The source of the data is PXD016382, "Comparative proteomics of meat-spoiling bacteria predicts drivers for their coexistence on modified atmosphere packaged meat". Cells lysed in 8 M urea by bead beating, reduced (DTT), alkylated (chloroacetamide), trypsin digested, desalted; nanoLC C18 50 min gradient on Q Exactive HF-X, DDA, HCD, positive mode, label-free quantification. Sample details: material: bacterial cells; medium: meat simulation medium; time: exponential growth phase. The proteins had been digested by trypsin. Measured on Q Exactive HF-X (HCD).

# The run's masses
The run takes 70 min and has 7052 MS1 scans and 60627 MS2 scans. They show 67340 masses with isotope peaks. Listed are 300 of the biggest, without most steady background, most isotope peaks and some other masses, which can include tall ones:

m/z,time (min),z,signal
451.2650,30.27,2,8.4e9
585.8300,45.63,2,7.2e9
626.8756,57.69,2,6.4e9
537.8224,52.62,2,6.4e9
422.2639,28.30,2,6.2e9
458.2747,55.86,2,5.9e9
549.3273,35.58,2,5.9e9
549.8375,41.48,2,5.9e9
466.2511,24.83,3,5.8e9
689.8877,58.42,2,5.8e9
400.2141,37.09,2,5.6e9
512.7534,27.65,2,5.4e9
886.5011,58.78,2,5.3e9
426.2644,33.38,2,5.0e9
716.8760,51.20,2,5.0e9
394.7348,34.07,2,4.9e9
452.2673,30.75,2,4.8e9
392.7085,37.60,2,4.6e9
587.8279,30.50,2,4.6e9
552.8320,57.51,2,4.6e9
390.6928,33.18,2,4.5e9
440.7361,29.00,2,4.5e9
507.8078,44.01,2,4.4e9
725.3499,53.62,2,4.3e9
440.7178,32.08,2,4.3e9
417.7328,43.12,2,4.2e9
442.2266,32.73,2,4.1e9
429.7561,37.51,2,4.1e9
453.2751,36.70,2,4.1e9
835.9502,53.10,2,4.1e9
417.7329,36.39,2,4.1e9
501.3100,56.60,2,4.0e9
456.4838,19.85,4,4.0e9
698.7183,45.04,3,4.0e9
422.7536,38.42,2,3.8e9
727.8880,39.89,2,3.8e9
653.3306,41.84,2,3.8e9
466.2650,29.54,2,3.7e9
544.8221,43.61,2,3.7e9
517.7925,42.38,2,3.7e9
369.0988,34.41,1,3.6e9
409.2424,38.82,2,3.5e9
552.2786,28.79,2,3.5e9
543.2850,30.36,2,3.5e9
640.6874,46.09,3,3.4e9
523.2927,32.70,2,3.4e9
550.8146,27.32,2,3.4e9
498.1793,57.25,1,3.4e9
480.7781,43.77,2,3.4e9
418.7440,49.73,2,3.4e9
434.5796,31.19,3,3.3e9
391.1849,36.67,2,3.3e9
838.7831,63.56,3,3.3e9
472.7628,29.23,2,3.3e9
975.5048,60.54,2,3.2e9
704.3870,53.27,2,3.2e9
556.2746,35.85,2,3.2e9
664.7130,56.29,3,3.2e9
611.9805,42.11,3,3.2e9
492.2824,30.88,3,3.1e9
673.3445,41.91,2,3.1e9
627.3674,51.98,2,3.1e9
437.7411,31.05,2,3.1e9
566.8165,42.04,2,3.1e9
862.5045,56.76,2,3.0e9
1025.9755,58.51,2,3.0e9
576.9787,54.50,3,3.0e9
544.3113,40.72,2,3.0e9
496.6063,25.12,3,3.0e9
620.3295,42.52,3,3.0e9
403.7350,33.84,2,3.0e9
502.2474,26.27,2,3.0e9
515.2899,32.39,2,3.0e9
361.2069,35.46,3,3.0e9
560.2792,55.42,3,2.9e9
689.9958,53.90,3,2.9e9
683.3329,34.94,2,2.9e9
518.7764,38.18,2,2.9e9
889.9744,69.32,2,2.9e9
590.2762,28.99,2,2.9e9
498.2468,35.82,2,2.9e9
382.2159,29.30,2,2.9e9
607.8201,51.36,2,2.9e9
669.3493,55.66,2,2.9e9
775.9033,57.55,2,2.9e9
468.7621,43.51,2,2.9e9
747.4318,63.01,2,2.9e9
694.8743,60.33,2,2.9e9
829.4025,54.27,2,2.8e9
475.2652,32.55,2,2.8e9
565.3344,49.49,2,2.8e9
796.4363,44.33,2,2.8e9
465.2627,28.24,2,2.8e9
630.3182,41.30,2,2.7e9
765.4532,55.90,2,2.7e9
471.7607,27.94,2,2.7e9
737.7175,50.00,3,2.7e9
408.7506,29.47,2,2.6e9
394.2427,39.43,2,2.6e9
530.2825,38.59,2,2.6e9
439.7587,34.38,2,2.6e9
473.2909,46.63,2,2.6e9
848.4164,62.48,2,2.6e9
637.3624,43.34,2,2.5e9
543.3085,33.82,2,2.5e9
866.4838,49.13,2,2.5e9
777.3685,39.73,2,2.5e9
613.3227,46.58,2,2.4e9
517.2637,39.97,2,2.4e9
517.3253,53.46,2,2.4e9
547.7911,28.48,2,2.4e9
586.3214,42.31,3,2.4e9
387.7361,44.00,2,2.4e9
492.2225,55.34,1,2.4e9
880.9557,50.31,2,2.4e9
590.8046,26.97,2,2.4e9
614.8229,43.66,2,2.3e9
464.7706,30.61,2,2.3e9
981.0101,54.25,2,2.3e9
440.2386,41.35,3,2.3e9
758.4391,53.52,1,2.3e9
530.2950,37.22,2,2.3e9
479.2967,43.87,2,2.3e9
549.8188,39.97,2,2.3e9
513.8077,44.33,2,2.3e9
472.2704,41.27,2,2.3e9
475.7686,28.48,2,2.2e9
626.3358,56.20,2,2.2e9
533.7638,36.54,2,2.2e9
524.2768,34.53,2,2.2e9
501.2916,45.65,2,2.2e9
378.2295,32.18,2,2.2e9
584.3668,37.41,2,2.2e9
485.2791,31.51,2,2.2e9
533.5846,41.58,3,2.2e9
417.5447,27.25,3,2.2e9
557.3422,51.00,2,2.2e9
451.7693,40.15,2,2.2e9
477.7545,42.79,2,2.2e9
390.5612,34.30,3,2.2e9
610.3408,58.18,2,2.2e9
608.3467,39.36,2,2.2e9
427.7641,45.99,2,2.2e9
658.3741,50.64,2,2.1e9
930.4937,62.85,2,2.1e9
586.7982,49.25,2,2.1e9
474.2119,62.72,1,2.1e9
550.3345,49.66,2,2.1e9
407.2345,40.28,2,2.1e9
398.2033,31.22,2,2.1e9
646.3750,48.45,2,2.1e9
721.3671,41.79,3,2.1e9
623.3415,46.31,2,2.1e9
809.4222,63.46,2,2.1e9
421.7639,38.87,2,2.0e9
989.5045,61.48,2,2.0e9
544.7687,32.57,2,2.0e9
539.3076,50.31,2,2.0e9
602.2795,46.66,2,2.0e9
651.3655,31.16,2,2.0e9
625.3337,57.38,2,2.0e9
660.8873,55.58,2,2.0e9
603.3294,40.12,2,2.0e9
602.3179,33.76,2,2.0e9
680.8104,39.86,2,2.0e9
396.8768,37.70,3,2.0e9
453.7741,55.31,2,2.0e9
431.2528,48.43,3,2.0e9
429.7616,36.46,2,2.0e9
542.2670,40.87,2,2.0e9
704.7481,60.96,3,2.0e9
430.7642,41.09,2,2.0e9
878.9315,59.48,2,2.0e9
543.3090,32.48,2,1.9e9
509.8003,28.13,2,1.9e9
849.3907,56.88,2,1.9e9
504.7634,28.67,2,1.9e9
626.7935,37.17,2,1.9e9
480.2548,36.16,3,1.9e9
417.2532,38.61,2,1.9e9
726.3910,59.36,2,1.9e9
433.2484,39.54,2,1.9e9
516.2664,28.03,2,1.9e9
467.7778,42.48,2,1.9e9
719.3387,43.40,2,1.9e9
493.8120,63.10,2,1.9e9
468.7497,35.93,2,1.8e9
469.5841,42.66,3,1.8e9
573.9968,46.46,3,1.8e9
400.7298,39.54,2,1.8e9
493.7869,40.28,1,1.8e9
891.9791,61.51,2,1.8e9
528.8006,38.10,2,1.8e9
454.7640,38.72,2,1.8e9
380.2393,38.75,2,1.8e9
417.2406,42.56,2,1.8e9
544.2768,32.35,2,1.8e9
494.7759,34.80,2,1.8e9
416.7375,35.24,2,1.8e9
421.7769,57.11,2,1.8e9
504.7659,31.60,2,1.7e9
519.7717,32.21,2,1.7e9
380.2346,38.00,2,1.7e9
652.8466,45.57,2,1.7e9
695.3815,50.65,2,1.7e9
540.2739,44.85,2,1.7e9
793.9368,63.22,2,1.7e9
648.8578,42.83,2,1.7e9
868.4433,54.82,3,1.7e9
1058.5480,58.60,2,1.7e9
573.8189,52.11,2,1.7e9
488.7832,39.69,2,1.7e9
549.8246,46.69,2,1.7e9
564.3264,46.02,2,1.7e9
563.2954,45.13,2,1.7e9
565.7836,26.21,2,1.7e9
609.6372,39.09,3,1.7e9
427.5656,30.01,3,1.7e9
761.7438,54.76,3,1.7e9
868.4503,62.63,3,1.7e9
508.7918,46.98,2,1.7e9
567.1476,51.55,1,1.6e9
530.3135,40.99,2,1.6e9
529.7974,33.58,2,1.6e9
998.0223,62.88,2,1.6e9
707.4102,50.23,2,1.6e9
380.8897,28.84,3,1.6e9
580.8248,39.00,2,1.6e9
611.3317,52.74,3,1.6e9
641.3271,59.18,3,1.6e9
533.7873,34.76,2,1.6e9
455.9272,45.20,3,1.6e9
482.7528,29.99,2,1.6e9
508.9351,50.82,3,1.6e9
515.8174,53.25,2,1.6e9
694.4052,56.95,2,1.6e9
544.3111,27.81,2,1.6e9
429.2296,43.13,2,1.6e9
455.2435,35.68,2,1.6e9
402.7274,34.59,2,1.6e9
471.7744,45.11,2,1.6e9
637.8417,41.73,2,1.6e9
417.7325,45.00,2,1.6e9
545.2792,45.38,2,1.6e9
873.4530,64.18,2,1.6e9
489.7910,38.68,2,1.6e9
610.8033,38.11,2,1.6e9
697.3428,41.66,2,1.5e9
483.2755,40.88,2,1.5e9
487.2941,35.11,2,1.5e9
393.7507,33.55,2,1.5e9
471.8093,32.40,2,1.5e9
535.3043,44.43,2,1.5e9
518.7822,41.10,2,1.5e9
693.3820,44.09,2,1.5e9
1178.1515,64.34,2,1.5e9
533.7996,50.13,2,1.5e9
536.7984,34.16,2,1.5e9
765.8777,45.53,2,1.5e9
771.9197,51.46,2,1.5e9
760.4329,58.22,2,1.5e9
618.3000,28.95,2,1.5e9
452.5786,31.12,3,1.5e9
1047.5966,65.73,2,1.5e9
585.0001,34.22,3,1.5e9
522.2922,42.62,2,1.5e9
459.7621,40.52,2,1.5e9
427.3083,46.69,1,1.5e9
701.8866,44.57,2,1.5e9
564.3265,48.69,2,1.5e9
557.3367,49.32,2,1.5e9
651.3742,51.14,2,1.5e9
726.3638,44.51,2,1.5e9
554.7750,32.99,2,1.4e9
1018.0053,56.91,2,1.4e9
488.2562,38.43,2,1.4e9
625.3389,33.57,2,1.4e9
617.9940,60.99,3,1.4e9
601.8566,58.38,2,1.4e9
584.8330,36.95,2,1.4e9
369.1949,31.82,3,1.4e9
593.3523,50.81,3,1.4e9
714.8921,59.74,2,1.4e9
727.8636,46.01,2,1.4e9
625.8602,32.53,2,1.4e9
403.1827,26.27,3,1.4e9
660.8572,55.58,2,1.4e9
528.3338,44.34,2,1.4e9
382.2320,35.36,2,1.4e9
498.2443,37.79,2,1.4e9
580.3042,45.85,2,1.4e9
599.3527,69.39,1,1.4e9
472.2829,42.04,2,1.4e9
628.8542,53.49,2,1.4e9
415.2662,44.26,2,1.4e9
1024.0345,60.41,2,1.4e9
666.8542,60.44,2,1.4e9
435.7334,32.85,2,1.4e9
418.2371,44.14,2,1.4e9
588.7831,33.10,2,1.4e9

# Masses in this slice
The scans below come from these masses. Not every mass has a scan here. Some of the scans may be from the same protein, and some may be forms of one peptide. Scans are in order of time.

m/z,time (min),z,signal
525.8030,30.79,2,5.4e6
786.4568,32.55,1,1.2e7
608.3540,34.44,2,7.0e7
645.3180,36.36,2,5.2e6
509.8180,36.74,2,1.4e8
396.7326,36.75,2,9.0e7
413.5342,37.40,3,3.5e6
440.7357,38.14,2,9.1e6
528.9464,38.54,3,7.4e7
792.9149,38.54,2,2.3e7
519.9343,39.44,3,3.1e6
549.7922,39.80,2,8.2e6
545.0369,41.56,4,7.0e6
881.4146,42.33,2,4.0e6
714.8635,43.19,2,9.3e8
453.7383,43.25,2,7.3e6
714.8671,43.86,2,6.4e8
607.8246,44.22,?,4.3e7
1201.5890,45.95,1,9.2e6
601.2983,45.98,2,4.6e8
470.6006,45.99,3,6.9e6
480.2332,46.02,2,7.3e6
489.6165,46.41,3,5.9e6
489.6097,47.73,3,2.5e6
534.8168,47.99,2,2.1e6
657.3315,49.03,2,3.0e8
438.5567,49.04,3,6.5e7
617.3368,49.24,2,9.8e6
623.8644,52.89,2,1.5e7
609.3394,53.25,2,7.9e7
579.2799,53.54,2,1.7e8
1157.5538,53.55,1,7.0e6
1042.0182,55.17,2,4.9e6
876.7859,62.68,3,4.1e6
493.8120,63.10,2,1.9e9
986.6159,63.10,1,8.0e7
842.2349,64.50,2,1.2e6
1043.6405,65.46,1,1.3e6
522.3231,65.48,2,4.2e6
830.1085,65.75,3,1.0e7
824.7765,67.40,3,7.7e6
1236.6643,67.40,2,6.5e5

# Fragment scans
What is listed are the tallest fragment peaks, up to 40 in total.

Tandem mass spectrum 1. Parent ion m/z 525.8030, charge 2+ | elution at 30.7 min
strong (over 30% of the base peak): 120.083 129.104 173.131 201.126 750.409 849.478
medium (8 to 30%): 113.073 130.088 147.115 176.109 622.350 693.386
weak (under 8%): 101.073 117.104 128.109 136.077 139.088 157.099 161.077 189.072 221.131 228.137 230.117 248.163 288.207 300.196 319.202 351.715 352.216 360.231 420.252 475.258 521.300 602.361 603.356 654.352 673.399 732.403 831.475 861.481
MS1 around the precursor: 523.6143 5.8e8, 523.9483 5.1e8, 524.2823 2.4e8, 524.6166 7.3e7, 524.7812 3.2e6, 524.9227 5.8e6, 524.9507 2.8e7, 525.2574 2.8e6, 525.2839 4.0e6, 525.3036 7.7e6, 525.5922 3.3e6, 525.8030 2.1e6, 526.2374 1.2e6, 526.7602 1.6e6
Ions assigned:
147.115,y1 +K
248.163,y2 +T
319.202,y3 +A
420.252,y4 +T
521.300,y5 +T
622.350,y6 +T
693.386,y7 +A
750.409,y8 +G
849.478,y9 +V
201.126,b2 +SI
300.196,b3 +V
129.104,y1-H2O
130.088,y1-NH3
732.403,y8-H2O
831.475,y9-H2O
173.131,a2
157.099,internal VG
228.137,internal VGA
230.117,internal GAT
Likeliest peptide: SIVGATTTATK as its M+1 isotope
Match probability: 0.99
From: Xaa-Pro dipeptidyl-peptidase (KII88_07125, A0AB35G0V8)

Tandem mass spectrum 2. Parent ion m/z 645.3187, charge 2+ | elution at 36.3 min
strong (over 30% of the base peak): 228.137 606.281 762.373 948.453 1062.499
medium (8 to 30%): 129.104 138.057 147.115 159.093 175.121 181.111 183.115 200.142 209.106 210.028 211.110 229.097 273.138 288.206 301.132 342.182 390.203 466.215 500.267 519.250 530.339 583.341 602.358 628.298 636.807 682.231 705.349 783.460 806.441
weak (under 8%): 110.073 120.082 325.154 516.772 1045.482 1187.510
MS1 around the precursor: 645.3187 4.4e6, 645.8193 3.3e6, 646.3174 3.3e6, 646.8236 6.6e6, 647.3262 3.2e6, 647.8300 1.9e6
Ions assigned:
147.115,y1 +K
390.203,y3 +NE
519.250,y4 +E
606.281,y5 +S
705.349,y6 +V
762.373,y7 +G
948.453,y8 +W
1062.499,y9 +N
228.137,b2 +LN
342.182,b3 +N
129.104,y1-H2O
466.215,y8-NH3++
1045.482,y9-NH3
211.110,b2-NH3
325.154,b3-NH3
200.142,a2
636.807,precursor-NH3++
229.097,internal NN
273.138,internal NW-CO
301.132,internal NW
159.093,imm(W)
Likeliest peptide: LNNWGVSENEK
Match probability: 0.99
From: Xaa-Pro dipeptidyl-peptidase (KII88_07125, A0AB35G0V8)

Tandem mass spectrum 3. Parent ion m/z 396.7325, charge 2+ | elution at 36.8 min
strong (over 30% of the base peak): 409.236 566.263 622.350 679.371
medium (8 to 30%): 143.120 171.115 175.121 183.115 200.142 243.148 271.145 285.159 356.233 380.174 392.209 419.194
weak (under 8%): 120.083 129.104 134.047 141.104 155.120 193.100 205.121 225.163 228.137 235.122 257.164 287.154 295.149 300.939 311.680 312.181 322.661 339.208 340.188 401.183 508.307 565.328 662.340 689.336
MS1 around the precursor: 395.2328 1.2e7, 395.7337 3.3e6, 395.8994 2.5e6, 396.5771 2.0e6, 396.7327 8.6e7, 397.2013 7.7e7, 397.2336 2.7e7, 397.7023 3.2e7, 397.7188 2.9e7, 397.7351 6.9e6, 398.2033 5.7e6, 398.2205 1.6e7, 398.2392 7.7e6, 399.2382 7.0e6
Ions assigned:
175.121,y1 +R
312.181,y2 +H
409.236,y3 +P
508.307,y4 +V
565.328,y5 +G
622.350,y6 +G
311.680,y6++
679.371,y7 +G
340.188,y7++
171.115,b2 +LG
228.137,b3 +G
285.159,b4 +G
392.209,y3-NH3
662.340,y7-NH3
143.120,a2
200.142,a3
257.164,a4
235.122,internal PH
271.145,internal GGGV
Likeliest peptide: LGGGVPHR
Match probability: 0.99
From: Fructokinase (KII88_01865, A0AB35FY96)

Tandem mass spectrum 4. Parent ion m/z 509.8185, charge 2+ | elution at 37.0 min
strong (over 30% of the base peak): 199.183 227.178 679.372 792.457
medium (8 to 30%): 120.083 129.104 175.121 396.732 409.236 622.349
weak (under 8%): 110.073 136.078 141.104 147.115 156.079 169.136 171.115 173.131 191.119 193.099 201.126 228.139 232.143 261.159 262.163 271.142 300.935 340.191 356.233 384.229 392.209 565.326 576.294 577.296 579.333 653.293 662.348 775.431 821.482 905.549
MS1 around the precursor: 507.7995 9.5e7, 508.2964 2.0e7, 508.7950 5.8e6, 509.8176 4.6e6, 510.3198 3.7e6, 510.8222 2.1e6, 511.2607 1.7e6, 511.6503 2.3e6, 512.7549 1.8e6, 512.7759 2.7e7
Relative to scan 3, this peptide measures about 226.17 Da heavier. The two peak together, so the shorter may have broken off the longer in the ion source. Recurring here: that scan's y1, y3, y5, y6, y7 and y7++.
Ions assigned:
175.121,y1 +R
409.236,y3 +PH
565.326,y5 +GV
622.349,y6 +G
679.372,y7 +G
340.191,y7++
792.457,y8 +L
396.732,y8++
905.549,y9 +I
227.178,b2 +II
392.209,y3-NH3
662.348,y7-NH3
775.431,y8-NH3
199.183,a2
171.115,internal LG
228.139,internal LGG
271.142,internal GGGV
110.073,imm(H)
Likeliest peptide: IILGGGVPHR
Match probability: 0.99
From: Fructokinase (KII88_01865, A0AB35FY96)

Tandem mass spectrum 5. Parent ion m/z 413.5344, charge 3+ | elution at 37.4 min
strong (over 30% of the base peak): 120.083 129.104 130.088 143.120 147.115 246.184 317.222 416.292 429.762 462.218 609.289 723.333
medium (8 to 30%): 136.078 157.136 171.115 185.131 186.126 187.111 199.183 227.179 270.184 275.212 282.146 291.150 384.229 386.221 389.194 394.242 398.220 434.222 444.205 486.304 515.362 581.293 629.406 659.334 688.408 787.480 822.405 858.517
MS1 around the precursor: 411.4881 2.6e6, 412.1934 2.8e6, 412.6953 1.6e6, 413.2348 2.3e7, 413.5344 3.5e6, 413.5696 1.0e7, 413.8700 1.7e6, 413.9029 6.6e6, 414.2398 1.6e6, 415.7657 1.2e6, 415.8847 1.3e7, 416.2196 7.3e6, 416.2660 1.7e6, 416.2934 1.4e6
Ions assigned:
120.083,imm(F)
136.078,imm(Y)
Likeliest peptide: YTTNFNHWR
Match probability: 0.60
Alternatives: none of these, 0.40
From: Xaa-Pro dipeptidyl-peptidase (KII88_07125, A0AB35G0V8), if the peptide is right

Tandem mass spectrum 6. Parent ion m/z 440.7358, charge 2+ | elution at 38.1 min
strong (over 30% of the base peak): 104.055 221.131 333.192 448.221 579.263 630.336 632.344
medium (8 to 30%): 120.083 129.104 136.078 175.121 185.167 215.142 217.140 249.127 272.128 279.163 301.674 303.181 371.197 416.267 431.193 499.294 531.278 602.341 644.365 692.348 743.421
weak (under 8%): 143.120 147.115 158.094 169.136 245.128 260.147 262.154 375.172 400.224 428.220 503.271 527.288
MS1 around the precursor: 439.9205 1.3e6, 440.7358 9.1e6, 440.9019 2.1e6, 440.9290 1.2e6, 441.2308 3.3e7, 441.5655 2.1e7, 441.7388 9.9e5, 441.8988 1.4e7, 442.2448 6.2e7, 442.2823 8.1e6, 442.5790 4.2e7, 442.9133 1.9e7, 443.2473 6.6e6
Ions assigned:
175.121,y1 +R
303.181,y3 +AG
416.267,y4 +L
632.344,y6 +TD
249.127,b2 +TF
158.094,y1-NH3
221.131,a2
120.083,imm(F)
Likeliest peptide: TFTDLAGR
Match probability: 0.99
From: Xaa-Pro dipeptidyl-peptidase (KII88_07125, A0AB35G0V8)

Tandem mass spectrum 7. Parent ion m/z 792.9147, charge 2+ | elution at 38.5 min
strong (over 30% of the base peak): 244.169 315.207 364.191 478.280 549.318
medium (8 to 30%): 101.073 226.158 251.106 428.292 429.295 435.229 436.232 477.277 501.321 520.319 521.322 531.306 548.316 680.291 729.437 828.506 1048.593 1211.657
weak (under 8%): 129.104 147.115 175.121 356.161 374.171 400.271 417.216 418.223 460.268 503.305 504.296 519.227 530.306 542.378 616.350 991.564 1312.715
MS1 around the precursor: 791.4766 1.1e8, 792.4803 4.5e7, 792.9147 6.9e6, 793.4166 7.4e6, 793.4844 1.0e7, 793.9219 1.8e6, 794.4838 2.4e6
Ions assigned:
175.121,y1 +R
400.271,y3 +PK
501.321,y4 +T
616.350,y5 +D
729.437,y6 +L
828.506,y7 +V
991.564,y8 +Y
1048.593,y9 +G
1211.657,y10 +Y
1312.715,y11 +T
374.171,b4
356.161,b4-H2O
519.227,b5-H2O
101.073,imm(Q)
Likeliest peptide: GSQTYGYVLDTPKR
Match probability: 0.99
From: Fructokinase (KII88_01865, A0AB35FY96)

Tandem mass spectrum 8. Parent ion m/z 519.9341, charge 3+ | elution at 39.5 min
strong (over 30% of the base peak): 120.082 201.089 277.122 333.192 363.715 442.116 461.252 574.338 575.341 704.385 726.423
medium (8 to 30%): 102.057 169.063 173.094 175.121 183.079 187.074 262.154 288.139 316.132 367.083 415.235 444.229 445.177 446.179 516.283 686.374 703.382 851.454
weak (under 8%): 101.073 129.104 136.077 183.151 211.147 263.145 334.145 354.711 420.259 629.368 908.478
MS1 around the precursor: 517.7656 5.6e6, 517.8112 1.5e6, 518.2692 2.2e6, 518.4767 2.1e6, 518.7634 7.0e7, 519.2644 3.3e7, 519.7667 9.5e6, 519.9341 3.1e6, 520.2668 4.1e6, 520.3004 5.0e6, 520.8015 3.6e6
Ions assigned: no ion series assigned
Likeliest peptide: TSQVAITADWSNHK
Match probability: 0.60
Alternatives: none of these, 0.40
From: Xaa-Pro dipeptidyl-peptidase (KII88_07125, A0AB35G0V8), if the peptide is right

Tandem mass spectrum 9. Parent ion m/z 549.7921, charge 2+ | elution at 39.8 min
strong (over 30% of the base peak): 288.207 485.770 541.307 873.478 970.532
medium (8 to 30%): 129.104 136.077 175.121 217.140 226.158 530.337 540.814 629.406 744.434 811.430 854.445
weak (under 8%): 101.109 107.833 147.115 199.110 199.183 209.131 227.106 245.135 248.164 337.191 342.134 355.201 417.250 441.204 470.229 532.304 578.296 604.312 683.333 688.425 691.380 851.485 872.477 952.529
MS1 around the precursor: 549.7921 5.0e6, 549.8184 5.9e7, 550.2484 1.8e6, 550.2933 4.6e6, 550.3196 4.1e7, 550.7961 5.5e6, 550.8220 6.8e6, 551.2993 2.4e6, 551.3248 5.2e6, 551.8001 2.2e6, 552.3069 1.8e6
Ions assigned:
175.121,y1 +R
578.296,y5
691.380,y6 +I
854.445,y7 +Y
245.135,b2 +MI
337.191,y6-H2O++
217.140,a2
136.077,imm(Y)
Likeliest peptide: MIYITSNTR
Match probability: 0.90
From: YitT family protein (KII88_09060, A0AB35G117)
Further peaks fit a co-eluting peptide: KPEDVLEIR/2 at m/z 549.82, with b2 226.158, y2 288.207, b3 355.201, y3 417.250, b4 470.229, y4 530.337, y5 629.406, y6 744.434, b7 811.430, y7 873.478, y8 970.532

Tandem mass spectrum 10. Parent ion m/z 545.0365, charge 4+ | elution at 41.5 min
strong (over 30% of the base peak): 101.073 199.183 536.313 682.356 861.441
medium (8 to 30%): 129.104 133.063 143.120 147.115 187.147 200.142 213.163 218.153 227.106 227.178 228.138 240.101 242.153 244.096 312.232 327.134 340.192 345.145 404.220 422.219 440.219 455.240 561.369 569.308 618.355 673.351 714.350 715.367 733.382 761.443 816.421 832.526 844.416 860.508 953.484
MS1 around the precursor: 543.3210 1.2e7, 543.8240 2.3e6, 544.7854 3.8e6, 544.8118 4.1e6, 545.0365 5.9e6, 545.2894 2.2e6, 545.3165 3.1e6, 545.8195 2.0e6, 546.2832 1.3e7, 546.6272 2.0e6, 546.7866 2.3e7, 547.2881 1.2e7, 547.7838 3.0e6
Ions assigned:
715.367,y5
816.421,y6 +T
953.484,y7 +H
569.308,y9++ +LA
682.356,y11++ +PE
455.240,y11+++
244.096,b2 +DQ
345.145,b3 +T
714.350,b6 +LQQ
673.351,y11-H2O++
327.134,b3-H2O
440.219,b4-H2O
340.192,internal PEL
101.073,imm(Q)
Likeliest peptide: DQTLQQVPELAHTQQHFR as its M+1 isotope
Match probability: 0.90
From: Xaa-Pro dipeptidyl-peptidase (KII88_07125, A0AB35G0V8)

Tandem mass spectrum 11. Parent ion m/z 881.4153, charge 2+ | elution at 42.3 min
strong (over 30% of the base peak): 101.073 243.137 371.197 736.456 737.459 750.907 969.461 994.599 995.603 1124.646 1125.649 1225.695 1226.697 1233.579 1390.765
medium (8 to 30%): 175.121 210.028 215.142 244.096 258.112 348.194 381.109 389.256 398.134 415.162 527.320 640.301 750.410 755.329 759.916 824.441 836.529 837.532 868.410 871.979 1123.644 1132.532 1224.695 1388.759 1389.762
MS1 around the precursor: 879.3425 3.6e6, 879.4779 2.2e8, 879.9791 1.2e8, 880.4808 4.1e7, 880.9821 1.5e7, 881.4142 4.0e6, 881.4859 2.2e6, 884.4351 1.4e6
Ions assigned:
348.194,y3 +NSK
640.301,y5 +YE
755.329,y6 +D
868.410,y7 +I
969.461,y8 +T
1132.532,y9 +Y
1233.579,y10 +T
415.162,b4
398.134,b4-NH3
101.073,imm(Q)
Likeliest peptide: GNQDITYTIDYENSK as its M+1 isotope
Match probability: 0.99
From: Xaa-Pro dipeptidyl-peptidase (KII88_07125, A0AB35G0V8)

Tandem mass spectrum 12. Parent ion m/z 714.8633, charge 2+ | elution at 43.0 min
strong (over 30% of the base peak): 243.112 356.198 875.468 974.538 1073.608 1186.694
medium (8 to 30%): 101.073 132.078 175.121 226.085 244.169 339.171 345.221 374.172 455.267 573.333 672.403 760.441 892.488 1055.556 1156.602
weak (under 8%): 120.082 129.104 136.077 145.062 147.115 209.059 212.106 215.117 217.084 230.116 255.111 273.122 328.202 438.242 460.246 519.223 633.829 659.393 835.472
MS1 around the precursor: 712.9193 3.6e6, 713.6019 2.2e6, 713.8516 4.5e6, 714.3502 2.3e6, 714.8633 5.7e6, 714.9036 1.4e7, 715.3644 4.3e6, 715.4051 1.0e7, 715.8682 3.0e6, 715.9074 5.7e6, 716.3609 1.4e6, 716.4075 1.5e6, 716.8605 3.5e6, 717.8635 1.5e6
Relative to scan 7, this peptide measures about 156.10 Da lighter. Recurring here: that scan's b4. Moved by the same mass: that scan's y3 to 244.169 (y2 here), y4 to 345.221 (y3 here), y5 to 460.246 (y4 here), y6 to 573.333 (y5 here), y7 to 672.403 (y6 here).
Ions assigned:
147.115,y1 +K
244.169,y2 +P
345.221,y3 +T
460.246,y4 +D
573.333,y5 +L
672.403,y6 +V
835.472,y7 +Y
892.488,y8 +G
1055.556,y9 +Y
1156.602,y10 +T
145.062,b2 +GS
273.122,b3 +Q
374.172,b4 +T
129.104,y1-H2O
875.468,y8-NH3
633.829,y11-H2O++
255.111,b3-H2O
519.223,b5-H2O
101.073,imm(Q)
136.077,imm(Y)
Likeliest peptide: GSQTYGYVLDTPK
Match probability: 0.99
From: Fructokinase (KII88_01865, A0AB35FY96)
Further peaks fit a co-eluting peptide: NQLVVDTSQVAVR/2 at m/z 714.90, with y1 175.121, b2 243.112, b3 356.198, b4 455.267, y6 659.393, y7 760.441, y9 974.538, y10 1073.608, y11 1186.694

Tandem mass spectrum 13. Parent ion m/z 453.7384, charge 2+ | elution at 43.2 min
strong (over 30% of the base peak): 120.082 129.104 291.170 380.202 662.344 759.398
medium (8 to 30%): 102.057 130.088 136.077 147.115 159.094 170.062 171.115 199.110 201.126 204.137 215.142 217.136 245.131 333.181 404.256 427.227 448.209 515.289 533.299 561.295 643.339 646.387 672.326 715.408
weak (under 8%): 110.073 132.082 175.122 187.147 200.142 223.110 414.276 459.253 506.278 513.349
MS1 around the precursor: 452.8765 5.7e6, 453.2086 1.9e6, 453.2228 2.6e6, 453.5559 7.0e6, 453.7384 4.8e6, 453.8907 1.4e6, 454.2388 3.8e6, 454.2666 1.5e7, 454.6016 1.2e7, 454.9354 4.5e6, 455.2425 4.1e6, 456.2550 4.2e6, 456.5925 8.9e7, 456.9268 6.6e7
Ions assigned:
147.115,y1 +K
333.181,y3 +GE
448.209,y4 +D
561.295,y5 +L
662.344,y6 +T
759.398,y7 +P
380.202,y7++
245.131,b2 +FP
129.104,y1-H2O
130.088,y1-NH3
217.136,a2
171.115,internal PT-CO
187.147,internal TL-CO
199.110,internal PT
215.142,internal TL
427.227,internal PTLD
102.057,imm(E)
120.082,imm(F)
Likeliest peptide: FPTLDGEK
Match probability: 0.99
From: Fructokinase (KII88_01865, A0AB35FY96)

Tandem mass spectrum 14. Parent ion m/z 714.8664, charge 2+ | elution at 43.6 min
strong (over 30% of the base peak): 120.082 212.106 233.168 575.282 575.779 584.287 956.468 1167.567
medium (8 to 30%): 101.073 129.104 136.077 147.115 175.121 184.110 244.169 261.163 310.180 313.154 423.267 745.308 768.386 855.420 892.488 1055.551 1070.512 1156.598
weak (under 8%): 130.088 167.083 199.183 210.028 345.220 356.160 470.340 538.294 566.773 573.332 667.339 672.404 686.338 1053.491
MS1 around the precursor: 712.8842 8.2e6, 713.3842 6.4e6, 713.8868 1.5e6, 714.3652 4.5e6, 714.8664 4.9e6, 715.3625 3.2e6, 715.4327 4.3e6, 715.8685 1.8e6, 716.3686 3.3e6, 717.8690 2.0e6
Same precursor as scan 12. Recurring here: that scan's y1, y2, y3, y5, y6, y8, y9 and y10.
Ions assigned:
147.115,y1 +K
244.169,y2 +P
345.220,y3 +T
573.332,y5 +LD
672.404,y6 +V
892.488,y8 +GY
1055.551,y9 +Y
1156.598,y10 +T
129.104,y1-H2O
130.088,y1-NH3
356.160,b4-H2O
1167.567,b11-H2O
101.073,imm(Q)
136.077,imm(Y)
Likeliest peptide: GSQTYGYVLDTPK
Match probability: 0.90
From: Fructokinase (KII88_01865, A0AB35FY96)
Further peaks fit a co-eluting peptide: FLPNTSTEDIYK/2 at m/z 714.37, with b2 261.163, y2 310.180, y3 423.267, y4 538.294, y5 667.339, y6 768.386, y7 855.420, y8 956.468, y9 1070.512

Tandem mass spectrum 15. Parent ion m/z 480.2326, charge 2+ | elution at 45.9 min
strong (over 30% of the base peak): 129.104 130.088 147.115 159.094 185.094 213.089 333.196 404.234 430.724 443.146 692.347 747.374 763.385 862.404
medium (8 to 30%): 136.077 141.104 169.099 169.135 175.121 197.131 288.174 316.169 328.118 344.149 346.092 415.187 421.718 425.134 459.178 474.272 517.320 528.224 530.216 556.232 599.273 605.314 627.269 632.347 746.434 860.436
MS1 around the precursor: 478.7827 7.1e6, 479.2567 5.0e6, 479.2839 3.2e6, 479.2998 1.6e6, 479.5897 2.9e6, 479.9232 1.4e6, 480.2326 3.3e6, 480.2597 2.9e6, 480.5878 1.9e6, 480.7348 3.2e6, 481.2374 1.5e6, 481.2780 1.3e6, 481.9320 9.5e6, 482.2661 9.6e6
Ions assigned:
147.115,y1 +K
333.196,y2 +W
404.234,y3 +A
517.320,y4 +I
632.347,y5 +D
747.374,y6 +D
862.404,y7 +D
213.089,b2 +PD
328.118,b3 +D
443.146,b4 +D
556.232,b5 +I
627.269,b6 +A
129.104,y1-H2O
130.088,y1-NH3
316.169,y2-NH3
425.134,b4-H2O
185.094,a2
599.273,a6
344.149,internal DDI
346.092,internal DDD
415.187,internal DDIA
459.178,internal DDDI
159.094,imm(W)
Likeliest peptide: PDDDIAWK
Match probability: 0.99
From: Fructokinase (KII88_01865, A0AB35FY96)

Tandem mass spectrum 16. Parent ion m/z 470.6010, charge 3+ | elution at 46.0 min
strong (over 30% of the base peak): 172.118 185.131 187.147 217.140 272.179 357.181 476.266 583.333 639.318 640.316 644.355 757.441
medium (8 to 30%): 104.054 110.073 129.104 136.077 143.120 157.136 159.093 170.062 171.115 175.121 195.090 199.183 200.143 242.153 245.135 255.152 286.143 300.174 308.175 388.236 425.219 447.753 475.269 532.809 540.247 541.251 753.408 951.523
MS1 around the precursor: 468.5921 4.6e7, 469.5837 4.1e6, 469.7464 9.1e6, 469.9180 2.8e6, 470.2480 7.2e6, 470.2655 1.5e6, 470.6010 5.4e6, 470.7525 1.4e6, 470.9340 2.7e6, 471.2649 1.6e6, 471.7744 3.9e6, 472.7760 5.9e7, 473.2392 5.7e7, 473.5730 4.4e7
Ions assigned:
175.121,y1 +R
644.355,y5
757.441,y6 +I
447.753,y7++ +H
951.523,y8 +G
476.266,y8++
532.809,y9++ +I
583.333,y10++ +T
245.135,b2 +MI
217.140,a2
308.175,internal IGH
104.054,imm(M)
110.073,imm(H)
Likeliest peptide: MITIGHINLQNR
Match probability: 0.99
From: Xaa-Pro dipeptidyl-peptidase (KII88_07125, A0AB35G0V8)

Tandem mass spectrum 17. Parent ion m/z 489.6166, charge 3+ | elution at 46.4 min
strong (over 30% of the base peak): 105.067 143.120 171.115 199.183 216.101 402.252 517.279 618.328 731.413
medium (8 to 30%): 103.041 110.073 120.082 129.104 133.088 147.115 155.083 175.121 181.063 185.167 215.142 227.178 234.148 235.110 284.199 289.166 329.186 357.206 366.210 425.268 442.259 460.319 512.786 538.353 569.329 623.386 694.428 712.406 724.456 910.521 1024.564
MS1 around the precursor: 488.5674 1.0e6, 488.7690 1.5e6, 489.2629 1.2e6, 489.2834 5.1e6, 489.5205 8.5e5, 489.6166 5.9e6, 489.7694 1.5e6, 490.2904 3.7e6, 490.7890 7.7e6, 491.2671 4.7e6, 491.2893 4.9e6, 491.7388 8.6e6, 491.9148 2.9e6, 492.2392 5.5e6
Ions assigned:
175.121,y1 +R
425.268,y3 +HL
538.353,y4 +L
724.456,y6 +SV
910.521,y8 +GE
1024.564,y9 +N
512.786,y9++
569.329,y10++ +I
216.101,b2 +SQ
329.186,b3 +I
110.073,imm(H)
Likeliest peptide: SQIINGESVLHLR as its M+1 isotope
Match probability: 0.99
From: Xaa-Pro dipeptidyl-peptidase (KII88_07125, A0AB35G0V8)

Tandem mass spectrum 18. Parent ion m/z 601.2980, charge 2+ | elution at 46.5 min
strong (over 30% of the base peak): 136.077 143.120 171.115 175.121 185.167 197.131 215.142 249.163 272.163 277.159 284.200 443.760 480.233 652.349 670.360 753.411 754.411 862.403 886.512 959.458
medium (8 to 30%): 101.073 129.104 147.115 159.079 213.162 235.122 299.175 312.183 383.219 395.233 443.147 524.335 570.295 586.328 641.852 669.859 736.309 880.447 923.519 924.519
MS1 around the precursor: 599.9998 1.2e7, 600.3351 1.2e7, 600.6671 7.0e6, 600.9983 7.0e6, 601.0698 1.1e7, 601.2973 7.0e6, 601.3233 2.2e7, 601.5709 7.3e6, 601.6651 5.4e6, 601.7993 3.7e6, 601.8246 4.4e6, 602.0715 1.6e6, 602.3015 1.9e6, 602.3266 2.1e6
Ions assigned:
147.115,y1 +K
862.403,y7
959.458,y8 +P
480.233,y8++
215.142,a2
Likeliest peptide: EIPDDDIAWK
Match probability: 0.90
From: Fructokinase (KII88_01865, A0AB35FY96)

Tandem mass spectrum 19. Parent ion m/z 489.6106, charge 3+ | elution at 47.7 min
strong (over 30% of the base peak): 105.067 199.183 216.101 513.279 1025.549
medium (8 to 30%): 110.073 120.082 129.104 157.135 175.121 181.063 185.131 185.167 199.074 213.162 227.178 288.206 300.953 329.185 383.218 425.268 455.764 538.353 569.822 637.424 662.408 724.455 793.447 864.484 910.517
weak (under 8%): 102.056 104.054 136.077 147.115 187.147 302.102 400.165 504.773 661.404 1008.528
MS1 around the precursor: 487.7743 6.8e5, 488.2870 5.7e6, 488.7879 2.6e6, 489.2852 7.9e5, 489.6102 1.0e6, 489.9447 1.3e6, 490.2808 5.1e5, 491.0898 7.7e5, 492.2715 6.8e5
Ions assigned:
175.121,y1 +R
288.206,y2 +L
425.268,y3 +H
538.353,y4 +L
637.424,y5 +V
724.455,y6 +S
910.517,y8 +GE
455.764,y8++
1025.549,y9 +N(deam)
513.279,y9++
569.822,y10++ +I
216.101,b2 +SQ
329.185,b3 +I
1008.528,y9-NH3
199.074,b2-NH3
185.167,internal VL-CO
199.183,internal II-CO
213.162,internal VL
227.178,internal II
302.102,internal N(deam)GE
102.056,imm(E)
110.073,imm(H)
Likeliest peptide: SQIIN(deam)GESVLHLR
Match probability: 0.90
From: Xaa-Pro dipeptidyl-peptidase (KII88_07125, A0AB35G0V8)

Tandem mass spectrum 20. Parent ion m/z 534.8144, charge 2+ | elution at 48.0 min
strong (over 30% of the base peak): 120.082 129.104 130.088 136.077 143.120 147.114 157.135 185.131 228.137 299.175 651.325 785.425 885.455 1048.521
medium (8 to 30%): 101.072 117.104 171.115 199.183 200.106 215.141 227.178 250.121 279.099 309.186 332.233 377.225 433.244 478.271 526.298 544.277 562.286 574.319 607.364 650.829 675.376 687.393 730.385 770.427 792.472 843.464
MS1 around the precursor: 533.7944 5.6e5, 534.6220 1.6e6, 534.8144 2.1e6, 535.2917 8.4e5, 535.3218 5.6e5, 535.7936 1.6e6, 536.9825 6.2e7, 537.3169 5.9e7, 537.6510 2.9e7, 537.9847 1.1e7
Ions assigned: no ion series assigned
Likeliest peptide: no reliable match

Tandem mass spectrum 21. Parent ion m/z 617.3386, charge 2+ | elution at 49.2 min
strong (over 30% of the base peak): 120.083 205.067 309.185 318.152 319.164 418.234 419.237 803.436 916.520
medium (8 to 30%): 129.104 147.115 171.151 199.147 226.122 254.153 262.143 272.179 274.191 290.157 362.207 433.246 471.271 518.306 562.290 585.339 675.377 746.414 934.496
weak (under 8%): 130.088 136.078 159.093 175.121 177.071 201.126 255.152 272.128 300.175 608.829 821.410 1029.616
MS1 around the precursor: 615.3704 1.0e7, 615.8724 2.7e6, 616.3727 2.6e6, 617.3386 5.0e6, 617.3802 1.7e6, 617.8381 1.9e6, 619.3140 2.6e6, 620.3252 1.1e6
Ions assigned:
147.115,y1 +K
362.207,y4 +GGT
433.246,y5 +A
562.290,y6 +E
675.377,y7 +I
746.414,y8 +A
803.436,y9 +G
916.520,y10 +L
1029.616,y11 +L
205.067,b2 +M(ox)G
318.152,b3 +L
129.104,y1-H2O
130.088,y1-NH3
254.153,b3-CH4SO
177.071,a2
290.157,a3
585.339,precursor-CH4SO++
608.829,precursor-NH3++
Likeliest peptide: M(ox)GLLGAIEAGGTK
Match probability: 0.99
From: Fructokinase (KII88_01865, A0AB35FY96)

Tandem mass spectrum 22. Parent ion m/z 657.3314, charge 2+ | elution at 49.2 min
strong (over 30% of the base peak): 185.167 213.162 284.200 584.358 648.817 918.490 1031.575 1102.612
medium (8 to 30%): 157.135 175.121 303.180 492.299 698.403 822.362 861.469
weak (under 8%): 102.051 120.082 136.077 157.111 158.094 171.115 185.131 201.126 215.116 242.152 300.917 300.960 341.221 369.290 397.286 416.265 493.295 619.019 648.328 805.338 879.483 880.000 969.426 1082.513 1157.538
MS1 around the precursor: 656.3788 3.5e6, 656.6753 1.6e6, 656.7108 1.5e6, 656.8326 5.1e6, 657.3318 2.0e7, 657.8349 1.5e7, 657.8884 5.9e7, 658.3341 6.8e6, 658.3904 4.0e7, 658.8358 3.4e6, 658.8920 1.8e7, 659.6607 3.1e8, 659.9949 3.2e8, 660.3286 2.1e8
Ions assigned:
175.121,y1 +R
492.299,y4 +FLG
1157.538,y10
822.362,b7
969.426,b8 +F
1082.513,b9 +L
157.111,y1-H2O
158.094,y1-NH3
215.116,y2-NH3
805.338,b7-NH3
648.328,precursor-H2O++
648.817,precursor-NH3++
120.082,imm(F)
136.077,imm(Y)
Likeliest peptide: RGWSGYDFLGR
Match probability: 0.99
From: Fructokinase (KII88_01865, A0AB35FY96)

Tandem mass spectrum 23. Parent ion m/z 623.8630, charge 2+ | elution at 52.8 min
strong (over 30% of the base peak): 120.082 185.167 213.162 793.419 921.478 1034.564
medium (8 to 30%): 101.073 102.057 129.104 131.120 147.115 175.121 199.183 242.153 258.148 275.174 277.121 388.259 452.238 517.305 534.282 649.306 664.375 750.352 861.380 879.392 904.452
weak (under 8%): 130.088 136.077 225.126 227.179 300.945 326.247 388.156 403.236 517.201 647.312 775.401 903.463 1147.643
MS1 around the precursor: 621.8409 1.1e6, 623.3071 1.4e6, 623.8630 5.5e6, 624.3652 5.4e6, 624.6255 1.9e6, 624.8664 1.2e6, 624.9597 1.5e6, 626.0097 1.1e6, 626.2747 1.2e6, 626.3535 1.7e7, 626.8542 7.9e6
Ions assigned:
147.115,y1 +K
275.174,y2 +Q
388.259,y3 +L
517.305,y4 +E
664.375,y5 +F
793.419,y6 +E
921.478,y7 +Q
1034.564,y8 +L
1147.643,y9 +L
213.162,b2 +VL
326.247,b3 +L
129.104,y1-H2O
130.088,y1-NH3
258.148,y2-NH3
775.401,y6-H2O
903.463,y7-H2O
904.452,y7-NH3
452.238,y7-H2O++
185.167,a2
199.183,internal LL-CO
227.179,internal LL
242.153,internal LQ
277.121,internal EF
101.073,imm(Q)
102.057,imm(E)
120.082,imm(F)
Likeliest peptide: VLLQEFELQK
Match probability: 0.99
From: Xaa-Pro dipeptidyl-peptidase (KII88_07125, A0AB35G0V8)

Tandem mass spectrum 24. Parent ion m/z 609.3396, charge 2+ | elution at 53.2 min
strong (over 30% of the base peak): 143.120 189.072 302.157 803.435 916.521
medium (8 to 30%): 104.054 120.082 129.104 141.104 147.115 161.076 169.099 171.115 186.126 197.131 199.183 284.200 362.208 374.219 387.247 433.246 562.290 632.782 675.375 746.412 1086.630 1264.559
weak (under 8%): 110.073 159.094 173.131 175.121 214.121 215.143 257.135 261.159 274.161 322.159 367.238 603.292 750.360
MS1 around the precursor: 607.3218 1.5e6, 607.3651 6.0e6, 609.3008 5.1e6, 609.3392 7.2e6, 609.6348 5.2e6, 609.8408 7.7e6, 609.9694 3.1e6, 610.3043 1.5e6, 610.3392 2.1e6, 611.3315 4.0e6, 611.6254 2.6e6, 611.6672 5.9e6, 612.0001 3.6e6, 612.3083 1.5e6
Compared with scan 21, the neutral mass is about 16.00 Da lighter. The peaks in common include that scan's y1, y4, y5, y6, y7, y8, y9 and y10. Shifted by that mass: that scan's b2 to 189.072, b3 to 302.157.
Ions assigned:
147.115,y1 +K
362.208,y4 +GGT
433.246,y5 +A
562.290,y6 +E
675.375,y7 +I
746.412,y8 +A
803.435,y9 +G
916.521,y10 +L
1086.630,y12 +GL
189.072,b2 +MG
302.157,b3 +L
129.104,y1-H2O
161.076,a2
274.161,a3
143.120,internal GL-CO
171.115,internal GL
284.200,internal GLL
104.054,imm(M)
Likeliest peptide: MGLLGAIEAGGTK
Match probability: 0.99
From: Fructokinase (KII88_01865, A0AB35FY96)

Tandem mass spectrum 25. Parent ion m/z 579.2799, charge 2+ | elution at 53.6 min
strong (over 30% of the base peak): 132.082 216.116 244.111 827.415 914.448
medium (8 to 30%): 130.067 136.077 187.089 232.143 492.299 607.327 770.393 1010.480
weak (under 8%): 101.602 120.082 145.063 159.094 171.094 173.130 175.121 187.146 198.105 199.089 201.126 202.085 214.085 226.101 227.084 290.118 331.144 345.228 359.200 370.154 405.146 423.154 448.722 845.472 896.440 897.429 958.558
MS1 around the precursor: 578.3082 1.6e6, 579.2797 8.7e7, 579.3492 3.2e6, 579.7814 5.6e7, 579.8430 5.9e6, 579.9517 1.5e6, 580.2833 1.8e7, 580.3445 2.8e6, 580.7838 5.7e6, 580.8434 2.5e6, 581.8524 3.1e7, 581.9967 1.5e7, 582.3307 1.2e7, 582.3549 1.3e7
Ions assigned:
175.121,y1 +R
232.143,y2 +G
345.228,y3 +L
492.299,y4 +F
607.327,y5 +D
770.393,y6 +Y
827.415,y7 +G
914.448,y8 +S
244.111,b2 +GW
331.144,b3 +S
896.440,y8-H2O
897.429,y8-NH3
448.722,y8-H2O++
226.101,b2-H2O
370.154,b4-H2O
216.116,a2
145.063,internal SG
423.154,internal SGYD
120.082,imm(F)
136.077,imm(Y)
159.094,imm(W)
Likeliest peptide: GWSGYDFLGR
Match probability: 0.99
From: Fructokinase (KII88_01865, A0AB35FY96)

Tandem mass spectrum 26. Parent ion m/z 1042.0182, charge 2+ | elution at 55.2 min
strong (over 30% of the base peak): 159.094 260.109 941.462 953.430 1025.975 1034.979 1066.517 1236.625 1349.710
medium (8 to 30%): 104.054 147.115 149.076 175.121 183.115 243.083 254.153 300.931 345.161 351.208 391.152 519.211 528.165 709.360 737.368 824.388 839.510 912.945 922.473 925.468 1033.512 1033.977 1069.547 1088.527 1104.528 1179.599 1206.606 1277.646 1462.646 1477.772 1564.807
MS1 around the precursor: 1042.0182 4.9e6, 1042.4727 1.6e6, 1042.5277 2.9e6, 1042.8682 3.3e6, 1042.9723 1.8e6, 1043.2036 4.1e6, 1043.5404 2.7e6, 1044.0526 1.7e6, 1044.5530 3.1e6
Ions assigned:
175.121,y1 +R
709.360,y5
824.388,y6 +D
953.430,y7 +E
1066.517,y8 +I
1179.599,y9 +I
1236.625,y10 +G
1349.710,y11 +L
1477.772,y12 +Q
1564.807,y13 +S
260.109,b2 +MQ
391.152,b3 +M
519.211,b4 +Q
243.083,b2-NH3
104.054,imm(M)
Likeliest peptide: MQMQSQLGIIEDEELYR
Match probability: 0.90
From: TetR/AcrR family transcriptional regulator (KII88_00650, A0AB35FWJ1)
Further peaks fit a co-eluting peptide: ISAWYDNEYGFTSNM(ox)IR/2 at m/z 1041.98, with y6 737.368, y8 941.462, y9 1104.528, y12 1462.646

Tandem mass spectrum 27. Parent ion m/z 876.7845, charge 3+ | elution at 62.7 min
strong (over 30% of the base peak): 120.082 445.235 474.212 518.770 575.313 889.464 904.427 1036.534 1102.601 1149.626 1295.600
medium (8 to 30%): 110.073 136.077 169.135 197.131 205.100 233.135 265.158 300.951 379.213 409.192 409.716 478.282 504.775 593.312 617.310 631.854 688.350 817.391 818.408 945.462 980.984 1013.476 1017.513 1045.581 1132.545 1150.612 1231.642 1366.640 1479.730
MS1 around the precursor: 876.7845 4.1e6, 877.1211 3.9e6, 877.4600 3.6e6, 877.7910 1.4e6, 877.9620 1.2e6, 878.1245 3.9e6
Ions assigned:
265.158,y2 +FV
617.310,y6
688.350,y7 +A
817.391,y8 +E
904.427,y9 +S
1017.513,y10 +I
1132.545,y11 +D
1295.600,y12 +Y
1366.640,y13 +A
1479.730,y14 +I
379.213,b4
478.282,b5 +V
593.312,b6 +D
409.716,b8++ +PQ
889.464,b9 +A
445.235,b9++
1036.534,b10 +F
518.770,b10++
1149.626,b11 +I
575.313,b11++
631.854,b12++ +I
110.073,imm(H)
120.082,imm(F)
136.077,imm(Y)
Likeliest peptide: GLHAVDPQAFIIAYDISEAHGGTFV
Match probability: 0.99
From: YitT family protein (KII88_09060, A0AB35G117)

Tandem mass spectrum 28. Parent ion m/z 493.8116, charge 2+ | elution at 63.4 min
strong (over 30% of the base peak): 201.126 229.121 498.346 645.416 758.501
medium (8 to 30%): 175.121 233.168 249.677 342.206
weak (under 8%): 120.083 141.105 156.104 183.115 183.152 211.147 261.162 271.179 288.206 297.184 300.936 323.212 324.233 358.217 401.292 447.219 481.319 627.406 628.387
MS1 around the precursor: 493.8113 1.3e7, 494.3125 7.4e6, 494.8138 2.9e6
Ions assigned:
175.121,y1 +R
288.206,y2 +I
401.292,y3 +L
498.346,y4 +P
249.677,y4++
645.416,y5 +F
323.212,y5++
758.501,y6 +L
229.121,b2 +DI
342.206,b3 +L
271.179,y2-NH3
481.319,y4-NH3
628.387,y5-NH3
201.126,a2
183.152,internal PL-CO
211.147,internal PL
233.168,internal LF-CO
261.162,internal LF
324.233,internal PLI
358.217,internal LFP
120.083,imm(F)
Likeliest peptide: DILFPLIR
Match probability: 0.99
From: Fructokinase (KII88_01865, A0AB35FY96)

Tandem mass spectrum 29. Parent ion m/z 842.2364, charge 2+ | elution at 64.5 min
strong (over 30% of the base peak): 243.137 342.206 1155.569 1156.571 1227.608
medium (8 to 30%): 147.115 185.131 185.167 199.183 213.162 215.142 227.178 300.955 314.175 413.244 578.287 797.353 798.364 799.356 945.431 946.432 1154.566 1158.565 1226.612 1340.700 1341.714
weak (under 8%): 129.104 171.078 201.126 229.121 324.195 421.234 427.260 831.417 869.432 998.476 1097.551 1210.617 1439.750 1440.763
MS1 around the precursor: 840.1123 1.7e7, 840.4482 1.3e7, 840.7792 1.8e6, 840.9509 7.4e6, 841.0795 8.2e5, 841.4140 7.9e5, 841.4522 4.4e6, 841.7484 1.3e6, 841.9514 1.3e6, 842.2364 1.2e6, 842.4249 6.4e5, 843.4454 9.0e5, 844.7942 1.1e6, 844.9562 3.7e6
Ions assigned: no ion series assigned
Likeliest peptide: unidentified

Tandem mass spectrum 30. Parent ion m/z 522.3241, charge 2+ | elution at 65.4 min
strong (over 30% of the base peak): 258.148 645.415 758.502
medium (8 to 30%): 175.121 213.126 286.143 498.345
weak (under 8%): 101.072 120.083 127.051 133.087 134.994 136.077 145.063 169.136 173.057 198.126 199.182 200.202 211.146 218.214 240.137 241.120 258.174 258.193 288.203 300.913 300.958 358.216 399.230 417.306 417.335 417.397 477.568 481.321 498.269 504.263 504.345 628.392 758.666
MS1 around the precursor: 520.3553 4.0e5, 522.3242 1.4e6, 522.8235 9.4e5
Compared with scan 28, the neutral mass is about 57.03 Da heavier. Recurring here: that scan's y1, y2, y4, y5 and y6. Moved by the same mass: scan 28's b2 to 286.143, b3 to 399.230.
Ions assigned:
175.121,y1 +R
288.203,y2 +I
498.345,y4 +PL
645.415,y5 +F
758.502,y6 +L
173.057,b1 +(cam)-D
286.143,b2 +I
399.230,b3 +L
481.321,y4-NH3
628.392,y5-NH3
145.063,a1
258.148,a2
211.146,internal PL
358.216,internal LFP
120.083,imm(F)
Likeliest peptide: (cam)-DILFPLIR
Match probability: 0.85
Alternatives: none of these, 0.15
From: Fructokinase (KII88_01865, A0AB35FY96)

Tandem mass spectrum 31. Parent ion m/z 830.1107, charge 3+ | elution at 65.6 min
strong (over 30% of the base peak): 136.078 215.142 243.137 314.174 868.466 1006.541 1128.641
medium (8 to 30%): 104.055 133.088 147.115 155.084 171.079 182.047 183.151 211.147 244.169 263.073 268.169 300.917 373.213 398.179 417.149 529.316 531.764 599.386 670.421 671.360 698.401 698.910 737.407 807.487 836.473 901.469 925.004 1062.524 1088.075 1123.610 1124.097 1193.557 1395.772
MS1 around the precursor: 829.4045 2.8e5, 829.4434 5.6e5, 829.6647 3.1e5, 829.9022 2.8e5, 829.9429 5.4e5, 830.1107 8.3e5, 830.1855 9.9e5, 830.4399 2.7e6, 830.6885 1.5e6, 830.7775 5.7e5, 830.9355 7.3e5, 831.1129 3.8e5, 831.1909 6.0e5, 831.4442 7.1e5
Ions assigned:
147.115,y1 +K
373.213,y3 +PE
529.316,y4 +R
868.466,y15++
925.004,y16++ +I
1006.541,y17++ +Y
1088.075,y18++ +Y
243.137,b2 +IE
314.174,b3 +A
836.473,y15-CH4SO++
215.142,a2
104.055,imm(M)
136.078,imm(Y)
Likeliest peptide: IEAYYIAQAALDYTM(ox)ILRPEK
Match probability: 0.90
From: Fructokinase (KII88_01865, A0AB35FY96)

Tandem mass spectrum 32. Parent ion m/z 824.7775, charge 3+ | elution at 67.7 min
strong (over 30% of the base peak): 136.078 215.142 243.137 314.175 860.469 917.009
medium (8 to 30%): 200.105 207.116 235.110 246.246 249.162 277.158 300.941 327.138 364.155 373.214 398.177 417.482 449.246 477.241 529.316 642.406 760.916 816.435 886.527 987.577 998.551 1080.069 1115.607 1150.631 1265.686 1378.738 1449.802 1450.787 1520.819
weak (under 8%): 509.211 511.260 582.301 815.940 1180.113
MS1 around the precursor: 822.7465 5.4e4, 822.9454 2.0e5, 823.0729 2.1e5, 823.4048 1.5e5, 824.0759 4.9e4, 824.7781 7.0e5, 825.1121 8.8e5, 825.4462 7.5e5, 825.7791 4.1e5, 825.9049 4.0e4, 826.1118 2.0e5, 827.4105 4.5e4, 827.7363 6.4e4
Compared with scan 31, the neutral mass is about 16.00 Da lighter. Shared peaks include scan 31's b2, b3, y3 and y4. Shifted by that mass, divided by the ion's charge: scan 31's y15++ to 860.469, y16++ to 917.009, y17++ to 998.551, y18++ to 1080.069.
Ions assigned:
373.214,y3 +PEK
529.316,y4 +R
642.406,y5 +L
886.527,y7 +MI
987.577,y8 +T
1150.631,y9 +Y
1265.686,y10 +D
1378.738,y11 +L
1449.802,y12 +A
1520.819,y13 +A
760.916,y13++
860.469,y15++ +AQ
917.009,y16++ +I
998.551,y17++ +Y
1080.069,y18++ +Y
1115.607,y19++ +A
1180.113,y20++ +E
243.137,b2 +IE
314.175,b3 +A
477.241,b4 +Y
815.940,y14-H2O++
816.435,y14-NH3++
215.142,a2
449.246,a4
200.105,internal AQ
207.116,internal AY-CO
235.110,internal AY
249.162,internal YI-CO
277.158,internal YI
327.138,internal YY
364.155,internal EAY
398.177,internal AYY
511.260,internal AYYI
136.078,imm(Y)
Likeliest peptide: IEAYYIAQAALDYTMILRPEK
Match probability: 0.99
From: Fructokinase (KII88_01865, A0AB35FY96)

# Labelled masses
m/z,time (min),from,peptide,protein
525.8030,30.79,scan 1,SIVGATTTATK as its M+1 isotope,Xaa-Pro dipeptidyl-peptidase (A0AB35G0V8)
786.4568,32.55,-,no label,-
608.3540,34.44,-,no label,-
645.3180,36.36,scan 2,LNNWGVSENEK,Xaa-Pro dipeptidyl-peptidase (A0AB35G0V8)
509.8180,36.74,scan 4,IILGGGVPHR,Fructokinase (A0AB35FY96)
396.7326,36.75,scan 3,LGGGVPHR,Fructokinase (A0AB35FY96)
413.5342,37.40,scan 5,YTTNFNHWR (uncertain),"Xaa-Pro dipeptidyl-peptidase (A0AB35G0V8), if the peptide is right"
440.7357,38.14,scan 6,TFTDLAGR,Xaa-Pro dipeptidyl-peptidase (A0AB35G0V8)
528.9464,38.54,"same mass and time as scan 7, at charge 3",GSQTYGYVLDTPKR,Fructokinase (A0AB35FY96)
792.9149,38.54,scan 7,GSQTYGYVLDTPKR,Fructokinase (A0AB35FY96)
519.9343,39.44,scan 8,TSQVAITADWSNHK (uncertain),"Xaa-Pro dipeptidyl-peptidase (A0AB35G0V8), if the peptide is right"
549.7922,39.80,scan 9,MIYITSNTR,YitT family protein (A0AB35G117)
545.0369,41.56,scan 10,DQTLQQVPELAHTQQHFR as its M+1 isotope,Xaa-Pro dipeptidyl-peptidase (A0AB35G0V8)
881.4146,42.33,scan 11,GNQDITYTIDYENSK as its M+1 isotope,Xaa-Pro dipeptidyl-peptidase (A0AB35G0V8)
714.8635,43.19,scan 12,GSQTYGYVLDTPK,Fructokinase (A0AB35FY96)
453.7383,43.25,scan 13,FPTLDGEK,Fructokinase (A0AB35FY96)
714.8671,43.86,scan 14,GSQTYGYVLDTPK,Fructokinase (A0AB35FY96)
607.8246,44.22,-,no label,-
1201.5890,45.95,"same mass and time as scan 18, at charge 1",EIPDDDIAWK,Fructokinase (A0AB35FY96)
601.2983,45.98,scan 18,EIPDDDIAWK,Fructokinase (A0AB35FY96)
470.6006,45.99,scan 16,MITIGHINLQNR,Xaa-Pro dipeptidyl-peptidase (A0AB35G0V8)
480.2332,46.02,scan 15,PDDDIAWK,Fructokinase (A0AB35FY96)
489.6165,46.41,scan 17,SQIINGESVLHLR as its M+1 isotope,Xaa-Pro dipeptidyl-peptidase (A0AB35G0V8)
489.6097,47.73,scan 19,SQIIN(deam)GESVLHLR,Xaa-Pro dipeptidyl-peptidase (A0AB35G0V8)
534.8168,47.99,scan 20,no label,-
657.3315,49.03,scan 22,RGWSGYDFLGR,Fructokinase (A0AB35FY96)
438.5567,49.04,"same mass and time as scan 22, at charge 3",RGWSGYDFLGR,Fructokinase (A0AB35FY96)
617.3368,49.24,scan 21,M(ox)GLLGAIEAGGTK,Fructokinase (A0AB35FY96)
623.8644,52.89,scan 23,VLLQEFELQK,Xaa-Pro dipeptidyl-peptidase (A0AB35G0V8)
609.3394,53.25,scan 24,MGLLGAIEAGGTK,Fructokinase (A0AB35FY96)
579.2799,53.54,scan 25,GWSGYDFLGR,Fructokinase (A0AB35FY96)
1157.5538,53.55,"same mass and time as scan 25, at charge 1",GWSGYDFLGR,Fructokinase (A0AB35FY96)
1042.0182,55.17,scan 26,MQMQSQLGIIEDEELYR,TetR/AcrR family transcriptional regulator (A0AB35FWJ1)
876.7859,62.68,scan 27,GLHAVDPQAFIIAYDISEAHGGTFV,YitT family protein (A0AB35G117)
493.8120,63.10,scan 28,DILFPLIR,Fructokinase (A0AB35FY96)
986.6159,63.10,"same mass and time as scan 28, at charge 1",DILFPLIR,Fructokinase (A0AB35FY96)
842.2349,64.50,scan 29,no label,-
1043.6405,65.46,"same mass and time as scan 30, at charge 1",(cam)-DILFPLIR,Fructokinase (A0AB35FY96)
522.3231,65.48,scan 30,(cam)-DILFPLIR,Fructokinase (A0AB35FY96)
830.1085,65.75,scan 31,IEAYYIAQAALDYTM(ox)ILRPEK,Fructokinase (A0AB35FY96)
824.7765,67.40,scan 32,IEAYYIAQAALDYTMILRPEK,Fructokinase (A0AB35FY96)
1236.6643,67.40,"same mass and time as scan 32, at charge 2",IEAYYIAQAALDYTMILRPEK,Fructokinase (A0AB35FY96)

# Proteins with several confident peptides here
- Scans 1, 2, 6, 10, 11, 16, 17, 19 and 23: 8 peptides of Xaa-Pro dipeptidyl-peptidase (KII88_07125, A0AB35G0V8). These scans cover residues 264-282, 563-573, 614-631, 638-650, 693-702, 707-718 and 767-781 of its 786 residues. Scans 5 and 8 may belong here too.
- Scans 3, 4, 7, 12, 13, 14, 15, 18, 21, 22, 24, 25, 28, 30, 31 and 32: 12 peptides of Fructokinase (KII88_01865, A0AB35FY96). These scans cover residues 1-13, 31-38, 69-92 and 198-246 of its 288 residues.
- Scans 9 and 27: 2 peptides of YitT family protein (KII88_09060, A0AB35G117). These scans cover residues 198-206 and 253-277 of its 277 residues.